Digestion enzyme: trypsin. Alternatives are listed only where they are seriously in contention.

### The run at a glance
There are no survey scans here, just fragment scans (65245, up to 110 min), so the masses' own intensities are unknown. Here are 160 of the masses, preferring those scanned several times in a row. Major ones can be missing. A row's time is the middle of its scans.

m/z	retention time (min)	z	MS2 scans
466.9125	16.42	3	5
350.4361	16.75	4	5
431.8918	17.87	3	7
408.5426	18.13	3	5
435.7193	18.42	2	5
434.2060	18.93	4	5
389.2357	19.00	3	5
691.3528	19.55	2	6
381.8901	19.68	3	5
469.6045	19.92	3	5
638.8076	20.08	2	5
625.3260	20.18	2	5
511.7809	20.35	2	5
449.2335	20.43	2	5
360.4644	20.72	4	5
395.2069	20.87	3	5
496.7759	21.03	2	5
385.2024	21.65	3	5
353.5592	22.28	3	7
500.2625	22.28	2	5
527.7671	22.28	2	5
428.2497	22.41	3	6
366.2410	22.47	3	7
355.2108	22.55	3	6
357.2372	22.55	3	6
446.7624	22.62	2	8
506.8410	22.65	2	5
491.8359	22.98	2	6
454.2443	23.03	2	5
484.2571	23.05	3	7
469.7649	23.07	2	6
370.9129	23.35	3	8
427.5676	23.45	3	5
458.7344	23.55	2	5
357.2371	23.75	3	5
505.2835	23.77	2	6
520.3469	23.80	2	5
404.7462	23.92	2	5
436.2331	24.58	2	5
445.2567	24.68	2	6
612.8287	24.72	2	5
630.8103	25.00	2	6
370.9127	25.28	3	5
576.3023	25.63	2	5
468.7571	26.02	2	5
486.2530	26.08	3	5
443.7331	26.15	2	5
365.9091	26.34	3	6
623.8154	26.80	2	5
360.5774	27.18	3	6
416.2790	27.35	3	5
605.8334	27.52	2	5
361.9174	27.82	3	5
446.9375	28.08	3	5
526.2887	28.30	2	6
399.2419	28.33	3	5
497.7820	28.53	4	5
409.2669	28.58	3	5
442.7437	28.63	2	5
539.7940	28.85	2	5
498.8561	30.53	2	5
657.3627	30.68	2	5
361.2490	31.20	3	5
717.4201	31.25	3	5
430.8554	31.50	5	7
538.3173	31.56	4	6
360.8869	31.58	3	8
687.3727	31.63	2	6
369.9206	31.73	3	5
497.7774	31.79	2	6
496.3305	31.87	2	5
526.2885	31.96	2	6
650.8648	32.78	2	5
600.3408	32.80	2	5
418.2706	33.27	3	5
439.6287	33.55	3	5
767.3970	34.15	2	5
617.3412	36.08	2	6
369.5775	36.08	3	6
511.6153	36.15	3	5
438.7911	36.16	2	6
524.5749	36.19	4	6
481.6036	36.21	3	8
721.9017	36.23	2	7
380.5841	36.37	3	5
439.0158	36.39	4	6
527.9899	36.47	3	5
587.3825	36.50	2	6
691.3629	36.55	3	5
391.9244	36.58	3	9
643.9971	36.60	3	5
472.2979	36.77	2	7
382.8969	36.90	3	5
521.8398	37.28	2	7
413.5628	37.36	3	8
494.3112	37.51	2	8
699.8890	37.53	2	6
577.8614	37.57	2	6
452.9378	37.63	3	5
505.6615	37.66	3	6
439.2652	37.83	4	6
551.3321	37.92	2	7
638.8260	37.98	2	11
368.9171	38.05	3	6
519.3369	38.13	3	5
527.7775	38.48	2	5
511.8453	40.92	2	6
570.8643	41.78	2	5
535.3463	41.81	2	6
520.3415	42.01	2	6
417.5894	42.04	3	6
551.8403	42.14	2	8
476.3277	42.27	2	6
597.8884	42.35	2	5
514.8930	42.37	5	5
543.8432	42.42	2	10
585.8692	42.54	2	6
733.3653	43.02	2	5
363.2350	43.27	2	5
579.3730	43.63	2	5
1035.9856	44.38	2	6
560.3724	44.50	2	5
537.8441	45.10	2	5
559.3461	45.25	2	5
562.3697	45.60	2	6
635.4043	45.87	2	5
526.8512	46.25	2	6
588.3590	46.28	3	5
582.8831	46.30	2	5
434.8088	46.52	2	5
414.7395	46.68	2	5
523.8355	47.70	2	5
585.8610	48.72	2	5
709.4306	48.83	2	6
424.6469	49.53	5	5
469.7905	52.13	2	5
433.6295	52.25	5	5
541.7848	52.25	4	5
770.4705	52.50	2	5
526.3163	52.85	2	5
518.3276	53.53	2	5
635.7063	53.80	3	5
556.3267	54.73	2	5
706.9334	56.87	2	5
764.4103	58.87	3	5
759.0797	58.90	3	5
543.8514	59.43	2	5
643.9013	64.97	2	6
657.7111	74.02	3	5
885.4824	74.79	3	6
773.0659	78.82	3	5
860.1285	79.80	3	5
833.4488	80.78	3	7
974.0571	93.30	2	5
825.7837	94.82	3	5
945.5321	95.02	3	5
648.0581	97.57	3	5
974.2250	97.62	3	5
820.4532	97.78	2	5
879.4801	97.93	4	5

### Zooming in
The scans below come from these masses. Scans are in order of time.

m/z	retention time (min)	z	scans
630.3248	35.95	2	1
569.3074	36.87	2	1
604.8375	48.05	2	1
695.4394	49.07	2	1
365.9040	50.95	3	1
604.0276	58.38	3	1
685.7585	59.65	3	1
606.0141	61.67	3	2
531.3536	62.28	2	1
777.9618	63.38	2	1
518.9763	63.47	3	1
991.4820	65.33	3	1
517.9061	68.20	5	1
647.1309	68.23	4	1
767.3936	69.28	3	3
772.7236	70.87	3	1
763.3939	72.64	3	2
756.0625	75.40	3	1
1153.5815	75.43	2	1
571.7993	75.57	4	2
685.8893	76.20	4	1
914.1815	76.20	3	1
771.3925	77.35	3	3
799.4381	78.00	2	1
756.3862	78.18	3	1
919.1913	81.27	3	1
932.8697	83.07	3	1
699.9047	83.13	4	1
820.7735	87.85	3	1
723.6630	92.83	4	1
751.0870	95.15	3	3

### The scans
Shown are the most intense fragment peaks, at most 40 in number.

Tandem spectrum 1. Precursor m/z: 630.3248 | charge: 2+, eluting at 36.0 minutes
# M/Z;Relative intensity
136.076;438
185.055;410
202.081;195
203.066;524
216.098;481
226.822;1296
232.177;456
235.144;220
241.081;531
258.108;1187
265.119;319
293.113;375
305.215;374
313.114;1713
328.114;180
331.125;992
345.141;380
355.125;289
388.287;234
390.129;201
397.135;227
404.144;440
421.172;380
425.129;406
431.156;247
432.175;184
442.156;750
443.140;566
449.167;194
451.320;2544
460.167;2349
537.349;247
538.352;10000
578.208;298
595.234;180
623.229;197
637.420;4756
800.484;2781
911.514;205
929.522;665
Matched peaks: y1 at 451.32 | y2 at 538.35 | y3 at 637.42 | y4 at 800.48 | y5 at 929.52 | b2 at 203.07 | b3 at 331.13 | b4 at 460.17 | b5 at 623.23 | y5-H2O at 911.51 | b2-H2O at 185.06 | b3-H2O at 313.11 | b4-H2O at 442.16 | b4-NH3 at 443.14 | a4 at 432.18 | a5 at 595.23 | int(SQ) at 216.10 | int(QE) at 258.11 | int(EY-CO) at 265.12 | int(EY) at 293.11 | int(SQE) at 345.14 | int(QEY) at 421.17 | imm(Y) at 136.08 | cleaved tag at 305.22
Assignment: DSQEYVSK[TMTpro]
ID confidence: 99%
Close rivals: nothing close

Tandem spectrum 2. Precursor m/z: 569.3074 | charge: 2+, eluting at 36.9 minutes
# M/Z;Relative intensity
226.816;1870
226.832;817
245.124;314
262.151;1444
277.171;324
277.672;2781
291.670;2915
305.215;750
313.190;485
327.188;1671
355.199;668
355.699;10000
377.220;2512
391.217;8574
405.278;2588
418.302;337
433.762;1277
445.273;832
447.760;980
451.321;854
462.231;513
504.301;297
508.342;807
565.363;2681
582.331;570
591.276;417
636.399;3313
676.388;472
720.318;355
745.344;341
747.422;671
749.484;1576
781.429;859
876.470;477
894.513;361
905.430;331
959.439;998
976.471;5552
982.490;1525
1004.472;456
Matched peaks: y2 at 262.15 | y4 at 462.23 | y5 at 591.28 | y6 at 720.32 | b1 at 418.30 | b3 at 676.39 | b4 at 747.42 | b5 at 876.47 | y2-NH3 at 245.12 | cleaved tag at 305.22
Assignment: [TMTpro]-LEEAESR
ID confidence: 90%
Close rivals: nothing close

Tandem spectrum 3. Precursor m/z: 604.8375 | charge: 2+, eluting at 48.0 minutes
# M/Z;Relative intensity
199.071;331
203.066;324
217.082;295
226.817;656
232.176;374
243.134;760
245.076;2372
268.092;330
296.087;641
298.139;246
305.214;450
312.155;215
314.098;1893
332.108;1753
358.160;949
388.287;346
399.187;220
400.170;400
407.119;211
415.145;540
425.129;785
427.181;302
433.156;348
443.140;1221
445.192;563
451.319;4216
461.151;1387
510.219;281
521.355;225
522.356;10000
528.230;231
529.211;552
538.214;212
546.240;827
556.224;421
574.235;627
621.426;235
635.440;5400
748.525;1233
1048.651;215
Matched peaks: y1 at 451.32 | y2 at 522.36 | y3 at 635.44 | y4 at 748.53 | b2 at 217.08 | b3 at 332.11 | b4 at 461.15 | b5 at 574.24 | b2-H2O at 199.07 | b3-H2O at 314.10 | b4-H2O at 443.14 | b5-H2O at 556.22 | a4 at 433.16 | a5 at 546.24 | int(SD) at 203.07 | int(EL) at 243.13 | int(DE) at 245.08 | int(DEL) at 358.16 | int(SDEL) at 445.19 | cleaved tag at 305.21
Assignment: ESDELIAK[TMTpro]
ID confidence: 99%
Close rivals: nothing close

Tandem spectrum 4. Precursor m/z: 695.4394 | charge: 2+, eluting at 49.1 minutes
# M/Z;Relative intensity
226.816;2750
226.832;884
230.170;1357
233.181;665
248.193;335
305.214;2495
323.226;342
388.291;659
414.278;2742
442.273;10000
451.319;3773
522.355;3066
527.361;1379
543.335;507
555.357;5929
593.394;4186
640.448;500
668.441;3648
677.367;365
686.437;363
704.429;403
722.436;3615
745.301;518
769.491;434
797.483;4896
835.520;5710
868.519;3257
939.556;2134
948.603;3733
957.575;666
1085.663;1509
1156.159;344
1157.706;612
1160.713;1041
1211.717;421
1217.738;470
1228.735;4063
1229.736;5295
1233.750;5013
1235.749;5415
Matched peaks: y1 at 451.32 | y2 at 522.36 | y3 at 593.39 | y4 at 722.44 | y5 at 835.52 | y6 at 948.60 | b1 at 442.27 | b2 at 555.36 | b3 at 668.44 | b4 at 797.48 | b5 at 868.52 | b6 at 939.56 | y4-H2O at 704.43 | a1 at 414.28 | a2 at 527.36 | a3 at 640.45 | a4 at 769.49 | precursor-H2O++ at 686.44 | cleaved tag at 305.21
Assignment: [TMTpro]-HILEAAK[TMTpro]
ID confidence: 99%
Close rivals: nothing close

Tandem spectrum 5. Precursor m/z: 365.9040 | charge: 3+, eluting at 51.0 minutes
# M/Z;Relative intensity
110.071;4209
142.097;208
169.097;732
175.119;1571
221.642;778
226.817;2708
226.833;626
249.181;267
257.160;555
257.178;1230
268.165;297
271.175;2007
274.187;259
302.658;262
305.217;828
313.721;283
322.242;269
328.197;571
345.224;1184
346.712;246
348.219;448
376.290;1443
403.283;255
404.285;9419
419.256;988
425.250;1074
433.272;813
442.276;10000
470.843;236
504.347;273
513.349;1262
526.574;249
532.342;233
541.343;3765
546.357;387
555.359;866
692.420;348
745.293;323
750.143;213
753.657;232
Matched peaks: y1 at 175.12 | y2 at 274.19 | y3 at 345.22 | y4 at 442.28 | y4++ at 221.64 | y5 at 555.36 | y6 at 692.42 | y6++ at 346.71 | b1 at 404.29 | b2 at 541.34 | b2++ at 271.18 | y2-NH3 at 257.16 | y3-NH3 at 328.20 | y4-NH3 at 425.25 | a1 at 376.29 | a2 at 513.35 | int(PA) at 169.10 | int(PAV) at 268.17 | imm(H) at 110.07
Assignment: [TMTpro]-VHLPAVR
ID confidence: 99%
Close rivals: nothing close

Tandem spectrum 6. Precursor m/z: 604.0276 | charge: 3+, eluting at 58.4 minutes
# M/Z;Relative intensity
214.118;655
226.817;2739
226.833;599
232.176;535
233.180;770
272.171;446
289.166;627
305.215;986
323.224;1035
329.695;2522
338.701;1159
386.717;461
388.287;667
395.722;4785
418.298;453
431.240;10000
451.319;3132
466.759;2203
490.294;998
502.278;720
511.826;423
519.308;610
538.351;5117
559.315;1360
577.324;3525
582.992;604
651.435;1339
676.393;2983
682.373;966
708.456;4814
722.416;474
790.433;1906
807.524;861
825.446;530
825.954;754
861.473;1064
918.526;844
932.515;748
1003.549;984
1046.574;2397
Matched peaks: y1 at 451.32 | y2 at 538.35 | y3 at 651.44 | y4 at 708.46 | y5 at 807.52 | b2 at 490.29 | b3 at 577.32 | b4 at 676.39 | b5 at 790.43 | b6 at 861.47 | b7 at 932.52 | b8 at 1003.55 | b3-H2O at 559.32 | int(VN) at 214.12 | cleaved tag at 305.22
Assignment: [TMTpro]-NASVNAAAVGLSK[TMTpro]
ID confidence: 99%
Close rivals: nothing close

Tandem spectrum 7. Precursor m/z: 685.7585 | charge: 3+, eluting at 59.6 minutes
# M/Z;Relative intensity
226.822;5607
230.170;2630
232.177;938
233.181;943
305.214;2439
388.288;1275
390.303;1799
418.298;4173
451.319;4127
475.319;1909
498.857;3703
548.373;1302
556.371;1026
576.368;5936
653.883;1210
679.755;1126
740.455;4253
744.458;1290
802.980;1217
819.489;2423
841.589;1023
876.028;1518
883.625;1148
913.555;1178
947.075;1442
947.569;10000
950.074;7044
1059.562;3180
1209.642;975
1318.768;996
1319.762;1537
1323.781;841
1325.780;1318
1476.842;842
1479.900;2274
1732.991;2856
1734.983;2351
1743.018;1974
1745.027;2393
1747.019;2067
Matched peaks: y1 at 451.32 | y2 at 883.63 | y3++ at 498.86 | y4++ at 556.37 | y8 at 1479.90 | y8++ at 740.46 | y10++ at 819.49 | b1 at 418.30 | b2 at 475.32 | b3 at 576.37 | b5 at 744.46 | b8 at 1059.56 | b10++ at 802.98 | a1 at 390.30 | a3 at 548.37 | precursor-H2O+++ at 679.76 | cleaved tag at 305.21
Assignment: [TMTpro]-LGTPAAEDLK[TMTpro]K[TMTpro]
ID confidence: 99%
Close rivals: nothing close

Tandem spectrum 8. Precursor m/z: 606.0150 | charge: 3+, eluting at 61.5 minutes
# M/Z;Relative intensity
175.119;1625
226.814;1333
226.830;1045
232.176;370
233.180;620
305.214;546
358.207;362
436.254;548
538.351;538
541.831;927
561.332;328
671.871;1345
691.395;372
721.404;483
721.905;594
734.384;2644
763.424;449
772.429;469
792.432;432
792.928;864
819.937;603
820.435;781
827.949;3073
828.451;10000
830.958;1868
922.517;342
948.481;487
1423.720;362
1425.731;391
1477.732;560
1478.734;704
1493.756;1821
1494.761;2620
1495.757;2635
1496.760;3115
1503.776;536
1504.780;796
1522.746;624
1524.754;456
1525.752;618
Matched peaks: y1 at 175.12 | y6 at 734.38 | y8 at 948.48 | b1 at 436.25 | b4++ at 541.83 | b6++ at 671.87 | b7++ at 721.40 | y3-NH3 at 358.21 | cleaved tag at 305.21 | b7++ iso1 at 721.91
Assignment: [TMTpro]-MK[TMTpro]VDEMVTVR
ID confidence: 99%
Close rivals: nothing close

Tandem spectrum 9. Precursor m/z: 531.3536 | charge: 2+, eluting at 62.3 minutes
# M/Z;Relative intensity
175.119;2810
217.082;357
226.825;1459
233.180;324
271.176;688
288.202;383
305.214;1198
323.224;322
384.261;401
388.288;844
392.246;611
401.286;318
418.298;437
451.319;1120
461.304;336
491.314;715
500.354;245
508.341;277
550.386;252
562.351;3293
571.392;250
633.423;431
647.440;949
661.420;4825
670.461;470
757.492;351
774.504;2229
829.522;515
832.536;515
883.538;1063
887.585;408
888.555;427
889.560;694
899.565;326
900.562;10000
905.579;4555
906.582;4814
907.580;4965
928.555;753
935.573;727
Matched peaks: y1 at 175.12 | y2 at 288.20 | y3 at 401.29 | y4 at 500.35 | y5 at 571.39 | y6 at 670.46 | b1 at 392.25 | b2 at 491.31 | b3 at 562.35 | b4 at 661.42 | b5 at 774.50 | b6 at 887.59 | y2-NH3 at 271.18 | y3-NH3 at 384.26 | a4 at 633.42 | cleaved tag at 305.21
Assignment: [TMTpro]-SVAVILR
ID confidence: 99%
Close rivals: nothing close

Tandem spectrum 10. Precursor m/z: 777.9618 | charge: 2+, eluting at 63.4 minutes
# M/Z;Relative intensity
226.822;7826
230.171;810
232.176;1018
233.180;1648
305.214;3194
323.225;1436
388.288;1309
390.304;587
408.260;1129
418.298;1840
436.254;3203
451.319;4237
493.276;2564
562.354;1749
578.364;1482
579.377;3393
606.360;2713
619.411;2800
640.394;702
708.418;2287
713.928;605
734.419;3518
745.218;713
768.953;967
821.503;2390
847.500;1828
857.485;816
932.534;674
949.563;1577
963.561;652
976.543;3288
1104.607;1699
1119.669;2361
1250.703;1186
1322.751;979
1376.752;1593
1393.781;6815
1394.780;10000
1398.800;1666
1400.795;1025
Matched peaks: y1 at 451.32 | y2 at 579.38 | y3 at 708.42 | y4 at 821.50 | y5 at 949.56 | y7 at 1119.67 | b1 at 436.25 | b2 at 493.28 | b3 at 606.36 | b4 at 734.42 | b5 at 847.50 | b6 at 976.54 | b7 at 1104.61 | y2-NH3 at 562.35 | y5-NH3 at 932.53 | a1 at 408.26 | a3 at 578.36 | precursor-H2O++ at 768.95 | cleaved tag at 305.21
Assignment: [TMTpro]-MGIQLEQK[TMTpro]
ID confidence: 99%
Close rivals: nothing close

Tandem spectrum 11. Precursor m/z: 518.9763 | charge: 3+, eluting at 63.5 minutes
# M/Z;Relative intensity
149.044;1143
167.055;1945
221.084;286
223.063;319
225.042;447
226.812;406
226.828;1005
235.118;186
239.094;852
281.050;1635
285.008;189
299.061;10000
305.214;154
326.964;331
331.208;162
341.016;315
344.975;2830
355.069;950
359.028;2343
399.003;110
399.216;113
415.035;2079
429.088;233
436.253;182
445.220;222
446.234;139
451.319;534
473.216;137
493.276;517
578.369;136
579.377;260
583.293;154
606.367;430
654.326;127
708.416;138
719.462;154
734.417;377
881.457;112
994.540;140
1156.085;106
Same neutral mass as scan 10, at another charge and at about the same time. Shared peaks include scan 10's b1, b2, b4, y1, y2 and y3.
Matched peaks: y1 at 451.32 | y2 at 579.38 | y3 at 708.42 | b1 at 436.25 | b2 at 493.28 | b4 at 734.42 | a3 at 578.37 | cleaved tag at 305.21
Assignment: [TMTpro]-MGIQLEQK[TMTpro]
ID confidence: 90%
Close rivals: nothing close
Probable second peptide in the scan: [TMTpro]-TSLIPHQLNIAHDVGR [z=4] - y3 at 331.21 | y4 at 446.23 | y5 at 583.29 | y6 at 654.33 | b4 at 719.46 | y8 at 881.46 | y9 at 994.54

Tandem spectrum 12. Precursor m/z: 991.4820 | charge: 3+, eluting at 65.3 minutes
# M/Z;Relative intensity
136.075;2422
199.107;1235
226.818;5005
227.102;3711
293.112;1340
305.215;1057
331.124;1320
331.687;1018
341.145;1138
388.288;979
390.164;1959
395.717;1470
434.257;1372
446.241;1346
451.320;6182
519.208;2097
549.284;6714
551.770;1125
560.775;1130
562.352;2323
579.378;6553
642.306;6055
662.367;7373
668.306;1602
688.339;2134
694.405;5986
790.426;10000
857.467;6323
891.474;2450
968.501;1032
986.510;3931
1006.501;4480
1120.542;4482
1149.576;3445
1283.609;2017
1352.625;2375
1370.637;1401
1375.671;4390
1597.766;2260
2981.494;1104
Matched peaks: y1 at 451.32 | y2 at 579.38 | y3 at 694.41 | y4 at 857.47 | y5 at 986.51 | y6 at 1149.58 | y8 at 1375.67 | y8++ at 688.34 | b1 at 434.26 | b2 at 549.28 | b3 at 662.37 | b4 at 790.43 | b5 at 891.47 | b6 at 1006.50 | b7 at 1120.54 | b8 at 1283.61 | b9 at 1370.64 | b11 at 1597.77 | y2-NH3 at 562.35 | y5-H2O at 968.50 | b9-H2O at 1352.63 | int(PE-CO) at 199.11 | int(PE) at 227.10 | int(EY) at 293.11 | int(TDN) at 331.12 | int(NPE) at 341.15 | int(PEY) at 390.16 | int(PEYE) at 519.21 | imm(Y) at 136.08 | cleaved tag at 305.22
Assignment: [TMTpro]-EDIQTDNYSLNPEYEYDQK[TMTpro]
ID confidence: 99%
Close rivals: nothing close

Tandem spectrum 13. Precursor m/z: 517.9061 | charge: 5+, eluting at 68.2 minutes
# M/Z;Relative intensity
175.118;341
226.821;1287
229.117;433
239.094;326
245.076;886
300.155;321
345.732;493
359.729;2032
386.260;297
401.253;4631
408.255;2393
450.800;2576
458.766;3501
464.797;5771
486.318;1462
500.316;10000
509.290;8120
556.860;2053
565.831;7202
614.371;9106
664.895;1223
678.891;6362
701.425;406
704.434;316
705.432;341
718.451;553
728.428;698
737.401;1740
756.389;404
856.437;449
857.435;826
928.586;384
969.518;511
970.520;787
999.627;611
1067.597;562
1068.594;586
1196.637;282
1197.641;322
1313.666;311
Matched peaks: y1 at 175.12 | y4++ at 401.25 | y5++ at 458.77 | y6++ at 509.29 | y7++ at 565.83 | y10++ at 737.40 | b4 at 718.45 | b4++ at 359.73 | b5++ at 408.26 | b6 at 928.59 | b6++ at 464.80 | b7 at 999.63 | b7++ at 500.32 | b8++ at 556.86 | b9++ at 614.37 | b10++ at 678.89 | b11++ at 728.43 | b4-NH3 at 701.43 | int(LD) at 229.12 | int(DE) at 245.08 | int(ALD) at 300.16
Assignment: [TMTpro]-RGSLPIALDEVITDGHK[TMTpro]R
ID confidence: 99%
Close rivals: nothing close

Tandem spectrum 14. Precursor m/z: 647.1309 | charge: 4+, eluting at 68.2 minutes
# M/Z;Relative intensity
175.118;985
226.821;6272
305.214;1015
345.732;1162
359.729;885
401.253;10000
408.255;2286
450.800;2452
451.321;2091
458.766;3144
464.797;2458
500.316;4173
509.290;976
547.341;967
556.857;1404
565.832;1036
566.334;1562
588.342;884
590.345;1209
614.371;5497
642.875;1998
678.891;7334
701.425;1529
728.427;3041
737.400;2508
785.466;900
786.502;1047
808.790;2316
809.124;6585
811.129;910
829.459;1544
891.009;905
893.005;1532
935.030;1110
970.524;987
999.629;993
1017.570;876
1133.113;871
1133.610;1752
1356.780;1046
Same neutral mass as scan 13, in a different charge state and at about the same time. The peaks in common include scan 13's b10++, b11++, y1, y4++, y5++, y6++, y7++ and y10++.
Matched peaks: y1 at 175.12 | y4++ at 401.25 | y5++ at 458.77 | y6 at 1017.57 | y6++ at 509.29 | y7++ at 565.83 | y10++ at 737.40 | y12++ at 829.46 | b4++ at 359.73 | b5++ at 408.26 | b6++ at 464.80 | b7 at 999.63 | b7++ at 500.32 | b8++ at 556.86 | b9++ at 614.37 | b10 at 1356.78 | b10++ at 678.89 | b11++ at 728.43 | b14++ at 893.01 | b3-NH3 at 588.34 | b4-NH3 at 701.43 | precursor-NH3++++ at 642.88 | cleaved tag at 305.21
Assignment: [TMTpro]-RGSLPIALDEVITDGHK[TMTpro]R
ID confidence: 99%
Close rivals: nothing close

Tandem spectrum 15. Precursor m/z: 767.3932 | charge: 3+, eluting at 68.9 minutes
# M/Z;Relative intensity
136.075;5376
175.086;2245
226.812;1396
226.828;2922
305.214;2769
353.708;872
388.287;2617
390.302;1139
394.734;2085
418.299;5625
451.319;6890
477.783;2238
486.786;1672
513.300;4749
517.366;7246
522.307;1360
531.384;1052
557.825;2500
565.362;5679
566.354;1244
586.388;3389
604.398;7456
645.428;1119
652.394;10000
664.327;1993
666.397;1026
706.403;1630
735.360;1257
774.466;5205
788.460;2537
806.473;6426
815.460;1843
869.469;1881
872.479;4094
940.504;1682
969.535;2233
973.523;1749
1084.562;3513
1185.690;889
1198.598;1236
Matched peaks: y1 at 451.32 | y2 at 565.36 | y3 at 652.39 | y4 at 815.46 | y5 at 872.48 | y6 at 973.52 | b1 at 418.30 | b2 at 517.37 | b3 at 604.40 | b4 at 806.47 | b5 at 969.54 | b6 at 1084.56 | b7 at 1198.60 | b3-H2O at 586.39 | b4-H2O at 788.46 | a1 at 390.30 | imm(Y) at 136.08 | cleaved tag at 305.21
Assignment: [TMTpro]-LVSW[Oxidation]YDNETGYSNK[TMTpro]
ID confidence: 90%
Close rivals: nothing close

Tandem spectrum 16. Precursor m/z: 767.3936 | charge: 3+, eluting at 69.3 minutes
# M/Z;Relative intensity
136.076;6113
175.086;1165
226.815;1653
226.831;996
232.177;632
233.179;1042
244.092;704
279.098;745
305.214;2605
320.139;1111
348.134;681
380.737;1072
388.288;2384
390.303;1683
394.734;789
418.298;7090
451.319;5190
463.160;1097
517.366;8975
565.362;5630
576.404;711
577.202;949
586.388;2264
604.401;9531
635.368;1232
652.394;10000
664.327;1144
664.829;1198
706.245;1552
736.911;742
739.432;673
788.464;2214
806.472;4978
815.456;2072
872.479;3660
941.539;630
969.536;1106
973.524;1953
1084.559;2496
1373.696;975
Same precursor as scan 15 and at about the same time. The peaks in common include scan 15's b5, b6, y1, y2, y3, y4, y5 and y6.
Matched peaks: y1 at 451.32 | y2 at 565.36 | y3 at 652.39 | y4 at 815.46 | y5 at 872.48 | y6 at 973.52 | b1 at 418.30 | b2 at 517.37 | b3 at 604.40 | b4 at 806.47 | b5 at 969.54 | b6 at 1084.56 | y3-NH3 at 635.37 | b3-H2O at 586.39 | b4-H2O at 788.46 | a1 at 390.30 | a3 at 576.40 | a5 at 941.54 | int(NE) at 244.09 | int(YD) at 279.10 | imm(Y) at 136.08 | cleaved tag at 305.21
Assignment: [TMTpro]-LVSW[Oxidation]YDNETGYSNK[TMTpro]
ID confidence: 90%
Close rivals: nothing close

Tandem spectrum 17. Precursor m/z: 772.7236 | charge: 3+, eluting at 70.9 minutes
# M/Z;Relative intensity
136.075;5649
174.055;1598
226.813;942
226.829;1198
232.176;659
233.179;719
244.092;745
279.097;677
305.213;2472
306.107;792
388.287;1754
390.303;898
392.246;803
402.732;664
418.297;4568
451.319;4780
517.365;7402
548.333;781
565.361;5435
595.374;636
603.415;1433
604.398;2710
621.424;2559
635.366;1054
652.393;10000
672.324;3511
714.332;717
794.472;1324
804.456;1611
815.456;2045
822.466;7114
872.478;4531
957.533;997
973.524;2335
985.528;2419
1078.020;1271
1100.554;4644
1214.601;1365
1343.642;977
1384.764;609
Relative to scan 16, the neutral mass is about 15.99 Da heavier. Recurring here: that scan's b2, b3, y1, y2, y3, y4, y5 and y6. Moved by the same mass: that scan's b4 to 822.47, b5 to 985.53, b6 to 1100.55.
Matched peaks: y1 at 451.32 | y2 at 565.36 | y3 at 652.39 | y4 at 815.46 | y5 at 872.48 | y6 at 973.52 | b1 at 418.30 | b2 at 517.37 | b3 at 604.40 | b4 at 822.47 | b5 at 985.53 | b6 at 1100.55 | b7 at 1214.60 | b8 at 1343.64 | y2-NH3 at 548.33 | y3-NH3 at 635.37 | b4-H2O at 804.46 | a1 at 390.30 | a4 at 794.47 | a5 at 957.53 | int(NE) at 244.09 | int(YD) at 279.10 | int(SW[Dioxidation]) at 306.11 | imm(Y) at 136.08 | cleaved tag at 305.21
Assignment: [TMTpro]-LVSW[Dioxidation]YDNETGYSNK[TMTpro]
ID confidence: 90%
Close rivals: nothing close

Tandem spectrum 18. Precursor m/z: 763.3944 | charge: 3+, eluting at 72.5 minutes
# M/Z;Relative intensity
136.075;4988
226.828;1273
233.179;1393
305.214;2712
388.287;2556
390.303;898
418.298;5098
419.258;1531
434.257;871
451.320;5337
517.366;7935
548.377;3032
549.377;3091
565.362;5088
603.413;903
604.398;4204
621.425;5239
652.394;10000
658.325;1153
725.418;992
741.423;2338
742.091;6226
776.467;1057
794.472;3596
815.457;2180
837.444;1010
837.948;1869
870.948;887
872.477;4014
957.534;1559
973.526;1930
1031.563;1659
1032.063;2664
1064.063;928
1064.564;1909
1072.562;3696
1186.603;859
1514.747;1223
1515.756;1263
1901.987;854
Against scan 15, the neutral mass is about 12.00 Da lighter. Recurring here: scan 15's b2, b3, y1, y2, y3, y4, y5 and y6. Moved by the same mass: scan 15's b4 to 794.47, b5 to 957.53, b6 to 1072.56, b7 to 1186.60.
Matched peaks: y1 at 451.32 | y2 at 565.36 | y3 at 652.39 | y4 at 815.46 | y5 at 872.48 | y6 at 973.53 | b1 at 418.30 | b2 at 517.37 | b3 at 604.40 | b4 at 794.47 | b5 at 957.53 | b6 at 1072.56 | b7 at 1186.60 | b4-H2O at 776.47 | a1 at 390.30 | imm(Y) at 136.08 | cleaved tag at 305.21
Assignment: [TMTpro]-LVSW[Trp->Kynurenin]YDNETGYSNK[TMTpro]
ID confidence: 90%
Close rivals: nothing close

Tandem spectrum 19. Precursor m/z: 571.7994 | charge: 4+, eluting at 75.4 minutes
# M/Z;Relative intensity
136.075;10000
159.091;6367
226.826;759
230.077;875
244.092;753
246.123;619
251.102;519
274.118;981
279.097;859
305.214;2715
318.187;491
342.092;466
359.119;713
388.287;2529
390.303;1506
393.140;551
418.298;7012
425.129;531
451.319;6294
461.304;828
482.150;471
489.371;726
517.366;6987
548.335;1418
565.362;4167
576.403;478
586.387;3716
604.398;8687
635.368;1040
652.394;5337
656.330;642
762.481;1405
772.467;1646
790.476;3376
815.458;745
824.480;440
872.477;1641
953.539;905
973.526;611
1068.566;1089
Compared with scan 18, this peptide measures about 3.99 Da lighter. Recurring here: that scan's b2, b3, y1, y2, y3, y4, y5 and y6. Shifted by that mass: scan 18's b4 to 790.48, b5 to 953.54, b6 to 1068.57.
Matched peaks: y1 at 451.32 | y2 at 565.36 | y3 at 652.39 | y4 at 815.46 | y5 at 872.48 | y6 at 973.53 | b1 at 418.30 | b2 at 517.37 | b3 at 604.40 | b4 at 790.48 | b5 at 953.54 | b6 at 1068.57 | y2-NH3 at 548.34 | y3-NH3 at 635.37 | y3-NH3++ at 318.19 | b3-H2O at 586.39 | b4-H2O at 772.47 | a1 at 390.30 | a2 at 489.37 | a3 at 576.40 | a4 at 762.48 | int(DN) at 230.08 | int(NE) at 244.09 | int(SW-CO) at 246.12 | int(YS) at 251.10 | int(SW) at 274.12 | int(YD) at 279.10 | int(DNE) at 359.12 | int(YDN) at 393.14 | imm(Y) at 136.08 | imm(W) at 159.09 | cleaved tag at 305.21
Assignment: [TMTpro]-LVSWYDNETGYSNK[TMTpro]
ID confidence: 99%
Close rivals: nothing close

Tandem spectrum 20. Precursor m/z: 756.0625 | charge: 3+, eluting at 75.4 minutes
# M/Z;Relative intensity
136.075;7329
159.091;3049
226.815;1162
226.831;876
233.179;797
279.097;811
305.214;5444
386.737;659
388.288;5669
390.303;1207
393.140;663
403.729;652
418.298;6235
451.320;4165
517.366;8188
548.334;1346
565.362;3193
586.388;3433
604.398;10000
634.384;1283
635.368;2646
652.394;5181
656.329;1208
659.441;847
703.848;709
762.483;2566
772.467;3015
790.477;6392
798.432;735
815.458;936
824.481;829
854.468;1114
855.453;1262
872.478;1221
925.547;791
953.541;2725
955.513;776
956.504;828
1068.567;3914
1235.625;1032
Compared with scan 19, this peptide measures about 18.00 Da lighter. Recurring here: that scan's b4, b5, b6, y1, y2, y3, y4 and y5. Moved by the same mass: scan 19's y6 to 955.51.
Matched peaks: y1 at 451.32 | y2 at 565.36 | y3 at 652.39 | y4 at 815.46 | y5 at 872.48 | y6 at 955.51 | b1 at 418.30 | b2 at 517.37 | b3 at 604.40 | b4 at 790.48 | b5 at 953.54 | b6 at 1068.57 | y2-NH3 at 548.33 | y3-H2O at 634.38 | y3-NH3 at 635.37 | y4-NH3 at 798.43 | y5-H2O at 854.47 | y5-NH3 at 855.45 | b3-H2O at 586.39 | b4-H2O at 772.47 | a1 at 390.30 | a4 at 762.48 | a5 at 925.55 | int(YD) at 279.10 | int(YDN) at 393.14 | imm(Y) at 136.08 | imm(W) at 159.09 | cleaved tag at 305.21
Assignment: [TMTpro]-LVSWYDNET[Dehydrated]GYSNK[TMTpro]
ID confidence: 85%
Close rivals: nothing close

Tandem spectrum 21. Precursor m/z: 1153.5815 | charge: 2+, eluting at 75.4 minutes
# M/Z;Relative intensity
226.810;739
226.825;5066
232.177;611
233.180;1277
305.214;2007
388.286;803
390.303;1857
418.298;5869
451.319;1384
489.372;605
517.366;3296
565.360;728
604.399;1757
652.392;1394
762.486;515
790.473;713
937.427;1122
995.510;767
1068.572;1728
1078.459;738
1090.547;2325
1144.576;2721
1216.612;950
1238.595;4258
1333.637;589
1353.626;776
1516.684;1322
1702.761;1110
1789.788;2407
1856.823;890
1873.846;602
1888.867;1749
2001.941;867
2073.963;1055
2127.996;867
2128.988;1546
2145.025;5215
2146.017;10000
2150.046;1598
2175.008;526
Against scan 19, the neutral mass is about 21.98 Da heavier. Recurring here: scan 19's b1, b2, b3, b4, b6, y1, y2 and y3.
Matched peaks: y1 at 451.32 | y2 at 565.36 | y3 at 652.39 | y8 at 1238.60 | y9 at 1353.63 | y10 at 1516.68 | y11 at 1702.76 | y12 at 1789.79 | y13 at 1888.87 | b1 at 418.30 | b2 at 517.37 | b3 at 604.40 | b4 at 790.47 | b6 at 1068.57 | b8 at 1333.64 | a1 at 390.30 | a2 at 489.37 | a4 at 762.49 | precursor-H2O++ at 1144.58 | cleaved tag at 305.21
Assignment: [TMTpro]-LVSWYDNETGYSNK[TMTpro] with a sodium ion in place of a proton (+21.982 Da) (unlocalised)
ID confidence: 90%
Close rivals: nothing close

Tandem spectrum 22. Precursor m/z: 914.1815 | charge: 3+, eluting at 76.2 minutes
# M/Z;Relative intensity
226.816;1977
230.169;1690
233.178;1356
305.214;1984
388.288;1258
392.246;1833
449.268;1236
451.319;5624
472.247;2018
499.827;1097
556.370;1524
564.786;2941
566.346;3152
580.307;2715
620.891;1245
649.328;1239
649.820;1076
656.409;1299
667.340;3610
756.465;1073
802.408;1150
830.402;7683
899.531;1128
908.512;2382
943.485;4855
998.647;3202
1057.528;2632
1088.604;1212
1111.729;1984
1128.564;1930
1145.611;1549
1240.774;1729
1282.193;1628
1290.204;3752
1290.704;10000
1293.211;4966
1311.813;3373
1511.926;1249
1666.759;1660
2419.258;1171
Matched peaks: y1 at 451.32 | y2 at 566.35 | y3 at 998.65 | y3++ at 499.83 | y4 at 1111.73 | y4++ at 556.37 | y5 at 1240.77 | y5++ at 620.89 | y6 at 1311.81 | y6++ at 656.41 | y8 at 1511.93 | y8++ at 756.47 | y11++ at 899.53 | b1 at 392.25 | b2 at 449.27 | b3 at 580.31 | b4 at 667.34 | b5 at 830.40 | b6 at 943.49 | b7 at 1057.53 | b8 at 1128.56 | b16++ at 1145.61 | b4-H2O at 649.33 | a5 at 802.41 | precursor-NH3+++ at 908.51 | cleaved tag at 305.21
Assignment: [TMTpro]-SGMSYINATSIAEIK[TMTpro]DK[TMTpro]
ID confidence: 99%
Close rivals: nothing close

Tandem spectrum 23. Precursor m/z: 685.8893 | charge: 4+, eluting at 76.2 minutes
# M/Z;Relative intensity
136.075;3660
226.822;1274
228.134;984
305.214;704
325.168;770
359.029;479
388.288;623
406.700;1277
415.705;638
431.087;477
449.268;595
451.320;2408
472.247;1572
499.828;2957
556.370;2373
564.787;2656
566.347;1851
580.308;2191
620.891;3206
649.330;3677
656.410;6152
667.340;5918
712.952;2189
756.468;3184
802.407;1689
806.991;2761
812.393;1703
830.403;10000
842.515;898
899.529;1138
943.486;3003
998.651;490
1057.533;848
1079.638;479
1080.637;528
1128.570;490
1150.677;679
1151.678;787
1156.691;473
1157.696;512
Same neutral mass as scan 22, in a different charge state and at about the same time. Shared peaks include scan 22's y2, y3, y3++, y4++, y5++, y6++, y8++ and y11++.
Matched peaks: y1 at 451.32 | y2 at 566.35 | y3 at 998.65 | y3++ at 499.83 | y4++ at 556.37 | y5++ at 620.89 | y6++ at 656.41 | y7++ at 712.95 | y8++ at 756.47 | y9++ at 806.99 | y10++ at 842.52 | y11++ at 899.53 | b2 at 449.27 | b3 at 580.31 | b4 at 667.34 | b5 at 830.40 | b6 at 943.49 | b7 at 1057.53 | b8 at 1128.57 | b4-H2O at 649.33 | b5-H2O at 812.39 | a5 at 802.41 | int(IN) at 228.13 | imm(Y) at 136.08 | cleaved tag at 305.21
Assignment: [TMTpro]-SGMSYINATSIAEIK[TMTpro]DK[TMTpro]
ID confidence: 99%
Close rivals: nothing close

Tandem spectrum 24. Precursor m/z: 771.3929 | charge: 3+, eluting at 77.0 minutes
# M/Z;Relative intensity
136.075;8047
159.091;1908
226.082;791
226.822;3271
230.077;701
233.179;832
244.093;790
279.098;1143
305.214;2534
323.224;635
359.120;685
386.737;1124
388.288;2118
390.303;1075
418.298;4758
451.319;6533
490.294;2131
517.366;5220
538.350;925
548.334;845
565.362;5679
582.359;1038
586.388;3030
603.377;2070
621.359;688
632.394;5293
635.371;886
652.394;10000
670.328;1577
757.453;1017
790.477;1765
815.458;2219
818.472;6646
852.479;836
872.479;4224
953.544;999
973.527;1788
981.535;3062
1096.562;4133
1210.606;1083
Compared with scan 19, the neutral mass is about 27.99 Da heavier. Shared peaks include scan 19's b1, b2, y1, y2, y3, y4, y5 and y6. Moved by the same mass: scan 19's b3 to 632.39, b4 to 818.47, b5 to 981.54, b6 to 1096.56.
Matched peaks: y1 at 451.32 | y2 at 565.36 | y3 at 652.39 | y4 at 815.46 | y5 at 872.48 | y6 at 973.53 | b1 at 418.30 | b2 at 517.37 | b3 at 632.39 | b4 at 818.47 | b5 at 981.54 | b6 at 1096.56 | b7 at 1210.61 | y2-NH3 at 548.33 | y3-NH3 at 635.37 | a1 at 390.30 | a4 at 790.48 | a5 at 953.54 | int(NE-H2O) at 226.08 | int(DN) at 230.08 | int(NE) at 244.09 | int(YD) at 279.10 | int(DNE) at 359.12 | imm(Y) at 136.08 | imm(W) at 159.09 | cleaved tag at 305.21
Assignment: [TMTpro]-LVS[Formyl]WYDNETGYSNK[TMTpro]
ID confidence: 90%
Close rivals: nothing close

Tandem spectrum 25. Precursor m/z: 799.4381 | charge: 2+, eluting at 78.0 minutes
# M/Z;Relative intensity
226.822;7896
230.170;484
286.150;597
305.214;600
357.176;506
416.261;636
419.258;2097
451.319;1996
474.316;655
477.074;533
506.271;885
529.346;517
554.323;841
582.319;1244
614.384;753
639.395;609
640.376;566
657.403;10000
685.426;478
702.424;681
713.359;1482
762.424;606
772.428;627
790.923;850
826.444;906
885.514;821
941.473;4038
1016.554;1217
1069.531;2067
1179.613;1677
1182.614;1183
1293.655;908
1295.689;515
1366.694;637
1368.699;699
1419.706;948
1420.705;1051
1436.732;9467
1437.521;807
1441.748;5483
Matched peaks: y3 at 416.26 | y4 at 529.35 | y5 at 657.40 | y6 at 772.43 | y7 at 885.51 | y8 at 1016.55 | y9 at 1179.61 | b1 at 419.26 | b2 at 582.32 | b3 at 713.36 | b4 at 826.44 | b5 at 941.47 | b6 at 1069.53 | b7 at 1182.61 | b8 at 1295.69 | y2-NH3 at 286.15 | y5-NH3 at 640.38 | a2 at 554.32 | precursor-NH3++ at 790.92 | int(LDQ) at 357.18 | cleaved tag at 305.21
Assignment: [TMTpro]-NYMLDQLIQR
ID confidence: 99%
Close rivals: nothing close

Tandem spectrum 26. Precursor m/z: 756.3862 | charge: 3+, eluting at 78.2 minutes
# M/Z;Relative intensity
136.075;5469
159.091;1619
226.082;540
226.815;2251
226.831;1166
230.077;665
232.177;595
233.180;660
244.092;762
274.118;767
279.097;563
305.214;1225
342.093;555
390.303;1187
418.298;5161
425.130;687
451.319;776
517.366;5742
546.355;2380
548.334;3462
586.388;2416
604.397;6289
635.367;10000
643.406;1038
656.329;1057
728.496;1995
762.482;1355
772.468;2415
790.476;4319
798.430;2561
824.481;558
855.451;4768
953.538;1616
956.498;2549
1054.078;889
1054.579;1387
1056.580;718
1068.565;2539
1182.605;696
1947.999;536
Relative to scan 19, the neutral mass is about 17.03 Da lighter. The peaks in common include scan 19's b1, b2, b3, b4, b5, b6 and y1. Shifted by that mass: scan 19's y2 to 548.33, y3 to 635.37, y4 to 798.43, y5 to 855.45, y6 to 956.50.
Matched peaks: y1 at 451.32 | y2 at 548.33 | y3 at 635.37 | y4 at 798.43 | y5 at 855.45 | y6 at 956.50 | b1 at 418.30 | b2 at 517.37 | b3 at 604.40 | b4 at 790.48 | b5 at 953.54 | b6 at 1068.57 | b7 at 1182.61 | b3-H2O at 586.39 | b4-H2O at 772.47 | a1 at 390.30 | a4 at 762.48 | int(NE-H2O) at 226.08 | int(DN) at 230.08 | int(NE) at 244.09 | int(SW) at 274.12 | int(YD) at 279.10 | imm(Y) at 136.08 | imm(W) at 159.09 | cleaved tag at 305.21
Assignment: [TMTpro]-LVSWYDNETGYSN[Ammonia-loss]K[TMTpro]
ID confidence: 75%
Close rivals: nothing close

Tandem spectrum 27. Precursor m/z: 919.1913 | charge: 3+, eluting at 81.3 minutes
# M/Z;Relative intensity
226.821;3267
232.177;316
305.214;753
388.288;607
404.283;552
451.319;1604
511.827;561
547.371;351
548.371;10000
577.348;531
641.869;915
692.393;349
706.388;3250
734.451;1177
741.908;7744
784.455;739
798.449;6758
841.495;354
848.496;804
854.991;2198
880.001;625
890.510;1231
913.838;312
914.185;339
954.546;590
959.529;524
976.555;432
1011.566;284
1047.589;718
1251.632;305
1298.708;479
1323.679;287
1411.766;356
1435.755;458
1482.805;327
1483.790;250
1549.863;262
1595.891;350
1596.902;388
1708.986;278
Matched peaks: y1 at 451.32 | y2 at 548.37 | y3 at 734.45 | y4 at 848.50 | y5 at 976.56 | y6 at 1047.59 | b1 at 404.28 | b4++ at 511.83 | b5++ at 577.35 | b6++ at 641.87 | b7 at 1411.77 | b7++ at 706.39 | b8 at 1482.81 | b8++ at 741.91 | b9 at 1595.89 | b9++ at 798.45 | b10 at 1708.99 | b10++ at 854.99 | b11++ at 890.51 | b12++ at 954.55 | b13++ at 1011.57 | y5-NH3 at 959.53 | cleaved tag at 305.21 | b9 iso1 at 1596.90
Assignment: [TMTpro]-VK[TMTpro]GEMEEALIAQNWPK[TMTpro]
ID confidence: 99%
Close rivals: nothing close

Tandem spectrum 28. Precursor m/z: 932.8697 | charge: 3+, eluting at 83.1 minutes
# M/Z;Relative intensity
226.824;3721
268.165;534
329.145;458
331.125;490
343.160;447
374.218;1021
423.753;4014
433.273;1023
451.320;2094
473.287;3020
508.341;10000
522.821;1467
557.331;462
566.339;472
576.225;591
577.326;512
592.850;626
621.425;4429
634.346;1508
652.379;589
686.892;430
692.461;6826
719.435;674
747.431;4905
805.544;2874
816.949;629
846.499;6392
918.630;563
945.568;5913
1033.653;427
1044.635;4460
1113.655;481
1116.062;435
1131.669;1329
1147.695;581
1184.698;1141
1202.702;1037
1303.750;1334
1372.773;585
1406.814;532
Matched peaks: y1 at 451.32 | y2 at 508.34 | y3 at 621.43 | y4 at 692.46 | y5 at 805.54 | y6 at 918.63 | y7 at 1033.65 | y8 at 1147.70 | y11 at 1406.81 | b1 at 433.27 | b3 at 577.33 | b4 at 634.35 | b5 at 747.43 | b6 at 846.50 | b7 at 945.57 | b8 at 1044.64 | b9 at 1131.67 | b10 at 1202.70 | b11 at 1303.75 | b9-H2O at 1113.66 | b10-H2O at 1184.70 | b12-H2O at 1372.77 | a5 at 719.44 | int(TND) at 331.13 | int(NDL) at 343.16
Assignment: [TMTpro]-QGSGLVVVSATSGTTNDLIALGK[TMTpro]
ID confidence: 99%
Close rivals: nothing close

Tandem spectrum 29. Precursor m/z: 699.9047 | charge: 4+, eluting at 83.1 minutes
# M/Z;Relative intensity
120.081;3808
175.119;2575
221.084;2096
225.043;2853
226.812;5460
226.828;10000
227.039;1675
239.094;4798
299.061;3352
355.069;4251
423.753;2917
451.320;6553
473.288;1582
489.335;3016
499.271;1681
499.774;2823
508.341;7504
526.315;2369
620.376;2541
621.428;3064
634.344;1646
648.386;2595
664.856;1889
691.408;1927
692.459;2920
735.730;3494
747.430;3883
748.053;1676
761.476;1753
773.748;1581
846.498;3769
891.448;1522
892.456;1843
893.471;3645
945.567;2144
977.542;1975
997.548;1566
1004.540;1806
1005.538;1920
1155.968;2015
The same neutral mass as scan 28, at another charge and at about the same time. Recurring here: scan 28's b4, b5, b6, b7, y1, y2, y3 and y4.
Matched peaks: y1 at 451.32 | y2 at 508.34 | y3 at 621.43 | y4 at 692.46 | b4 at 634.34 | b5 at 747.43 | b6 at 846.50 | b7 at 945.57
Assignment: [TMTpro]-QGSGLVVVSATSGTTNDLIALGK[TMTpro]
ID confidence: 90%
Close rivals: nothing close

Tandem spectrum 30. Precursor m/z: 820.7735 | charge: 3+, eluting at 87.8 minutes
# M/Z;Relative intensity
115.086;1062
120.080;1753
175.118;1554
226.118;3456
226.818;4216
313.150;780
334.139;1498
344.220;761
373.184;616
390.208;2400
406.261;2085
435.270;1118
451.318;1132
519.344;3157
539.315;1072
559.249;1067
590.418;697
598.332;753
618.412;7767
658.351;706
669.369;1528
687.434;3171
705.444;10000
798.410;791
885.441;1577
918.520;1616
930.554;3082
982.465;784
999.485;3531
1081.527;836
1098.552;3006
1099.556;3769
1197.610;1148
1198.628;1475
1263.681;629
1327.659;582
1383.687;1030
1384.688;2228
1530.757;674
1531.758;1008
Matched peaks: y1 at 175.12 | y3 at 435.27 | y4 at 598.33 | y5 at 669.37 | y6 at 798.41 | y7 at 885.44 | y8 at 999.49 | y9 at 1098.55 | y10 at 1197.61 | y12 at 1383.69 | y13 at 1530.76 | b1 at 406.26 | b2 at 519.34 | b3 at 618.41 | b4 at 705.44 | b6 at 930.55 | b9 at 1263.68 | y8-NH3 at 982.47 | y9-NH3 at 1081.53 | b4-H2O at 687.43 | a3 at 590.42 | int(PQ) at 226.12 | int(SPQ) at 313.15 | int(FGE) at 334.14 | int(PQF) at 373.18 | int(PQFGE) at 559.25 | imm(F) at 120.08 | y9 iso1 at 1099.56 | y13 iso1 at 1531.76
Assignment: [TMTpro]-TLVSPQFGEVVNSEAYFLR
ID confidence: 99%
Close rivals: nothing close

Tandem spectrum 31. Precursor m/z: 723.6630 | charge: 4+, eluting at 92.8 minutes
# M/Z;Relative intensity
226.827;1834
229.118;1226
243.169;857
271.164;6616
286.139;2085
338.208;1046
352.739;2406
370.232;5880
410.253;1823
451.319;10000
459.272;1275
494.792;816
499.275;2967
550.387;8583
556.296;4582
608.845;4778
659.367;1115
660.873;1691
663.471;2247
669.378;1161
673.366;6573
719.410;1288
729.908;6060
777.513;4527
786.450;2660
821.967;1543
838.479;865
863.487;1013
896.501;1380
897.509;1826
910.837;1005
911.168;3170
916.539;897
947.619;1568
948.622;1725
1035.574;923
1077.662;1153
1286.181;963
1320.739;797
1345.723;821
Matched peaks: y3++ at 352.74 | y4++ at 410.25 | y6 at 1035.57 | y9 at 1320.74 | y9++ at 660.87 | y12++ at 838.48 | b3++ at 338.21 | b5++ at 459.27 | b6++ at 494.79 | b8++ at 608.85 | b9 at 1345.72 | b9++ at 673.37 | b10++ at 729.91 | b11++ at 786.45 | b12++ at 821.97 | b13-H2O++ at 863.49 | precursor-NH3++++ at 719.41
Assignment: [TMTpro]-VRDIEALDELLATLTDDK[TMTpro]PR
ID confidence: 99%
Close rivals: nothing close

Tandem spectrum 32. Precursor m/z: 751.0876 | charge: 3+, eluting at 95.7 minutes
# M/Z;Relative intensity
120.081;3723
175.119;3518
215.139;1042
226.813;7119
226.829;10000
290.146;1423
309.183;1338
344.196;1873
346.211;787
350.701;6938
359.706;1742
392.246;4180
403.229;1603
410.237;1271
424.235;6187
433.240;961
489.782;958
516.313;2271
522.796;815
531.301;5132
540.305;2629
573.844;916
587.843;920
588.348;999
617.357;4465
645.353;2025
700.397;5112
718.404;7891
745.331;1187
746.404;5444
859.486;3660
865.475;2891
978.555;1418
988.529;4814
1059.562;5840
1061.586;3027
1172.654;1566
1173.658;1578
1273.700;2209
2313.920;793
Matched peaks: y1 at 175.12 | y2 at 290.15 | y3 at 403.23 | y4 at 516.31 | y5 at 645.35 | y6 at 746.40 | y7 at 859.49 | y8 at 988.53 | y9 at 1059.56 | y10 at 1172.65 | y11 at 1273.70 | b1 at 392.25 | b3 at 617.36 | b4 at 718.40 | b5 at 865.48 | b6 at 978.56 | b4-H2O at 700.40 | b7-H2O at 1061.59 | int(LT) at 215.14 | imm(F) at 120.08 | y10 iso1 at 1173.66
Assignment: [TMTpro]-SPQTFLTLAELTEIIDR
ID confidence: 99%
Close rivals: nothing close

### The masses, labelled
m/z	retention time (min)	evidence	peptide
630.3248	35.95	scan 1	DSQEYVSK[TMTpro]
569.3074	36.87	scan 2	[TMTpro]-LEEAESR
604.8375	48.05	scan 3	ESDELIAK[TMTpro]
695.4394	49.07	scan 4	[TMTpro]-HILEAAK[TMTpro]
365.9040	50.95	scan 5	[TMTpro]-VHLPAVR
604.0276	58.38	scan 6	[TMTpro]-NASVNAAAVGLSK[TMTpro]
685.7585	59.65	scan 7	[TMTpro]-LGTPAAEDLK[TMTpro]K[TMTpro]
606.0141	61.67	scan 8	[TMTpro]-MK[TMTpro]VDEMVTVR
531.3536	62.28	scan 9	[TMTpro]-SVAVILR
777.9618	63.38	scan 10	[TMTpro]-MGIQLEQK[TMTpro]
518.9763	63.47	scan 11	[TMTpro]-MGIQLEQK[TMTpro]
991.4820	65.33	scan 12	[TMTpro]-EDIQTDNYSLNPEYEYDQK[TMTpro]
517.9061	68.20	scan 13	[TMTpro]-RGSLPIALDEVITDGHK[TMTpro]R
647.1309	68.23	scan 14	[TMTpro]-RGSLPIALDEVITDGHK[TMTpro]R
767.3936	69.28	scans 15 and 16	[TMTpro]-LVSW[Oxidation]YDNETGYSNK[TMTpro]
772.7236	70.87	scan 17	[TMTpro]-LVSW[Dioxidation]YDNETGYSNK[TMTpro]
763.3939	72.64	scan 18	[TMTpro]-LVSW[Trp->Kynurenin]YDNETGYSNK[TMTpro]
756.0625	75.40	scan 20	[TMTpro]-LVSWYDNET[Dehydrated]GYSNK[TMTpro]
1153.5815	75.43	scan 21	[TMTpro]-LVSWYDNETGYSNK[TMTpro], carrying a sodium ion in place of a proton (+21.982 Da) at an undetermined site
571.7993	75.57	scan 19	[TMTpro]-LVSWYDNETGYSNK[TMTpro]
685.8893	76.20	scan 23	[TMTpro]-SGMSYINATSIAEIK[TMTpro]DK[TMTpro]
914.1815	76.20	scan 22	[TMTpro]-SGMSYINATSIAEIK[TMTpro]DK[TMTpro]
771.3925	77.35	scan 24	[TMTpro]-LVS[Formyl]WYDNETGYSNK[TMTpro]
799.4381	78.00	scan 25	[TMTpro]-NYMLDQLIQR
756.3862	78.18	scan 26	[TMTpro]-LVSWYDNETGYSN[Ammonia-loss]K[TMTpro] (uncertain)
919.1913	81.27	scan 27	[TMTpro]-VK[TMTpro]GEMEEALIAQNWPK[TMTpro]
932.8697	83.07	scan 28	[TMTpro]-QGSGLVVVSATSGTTNDLIALGK[TMTpro]
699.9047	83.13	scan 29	[TMTpro]-QGSGLVVVSATSGTTNDLIALGK[TMTpro]
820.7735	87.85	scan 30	[TMTpro]-TLVSPQFGEVVNSEAYFLR
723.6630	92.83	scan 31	[TMTpro]-VRDIEALDELLATLTDDK[TMTpro]PR
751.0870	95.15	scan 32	[TMTpro]-SPQTFLTLAELTEIIDR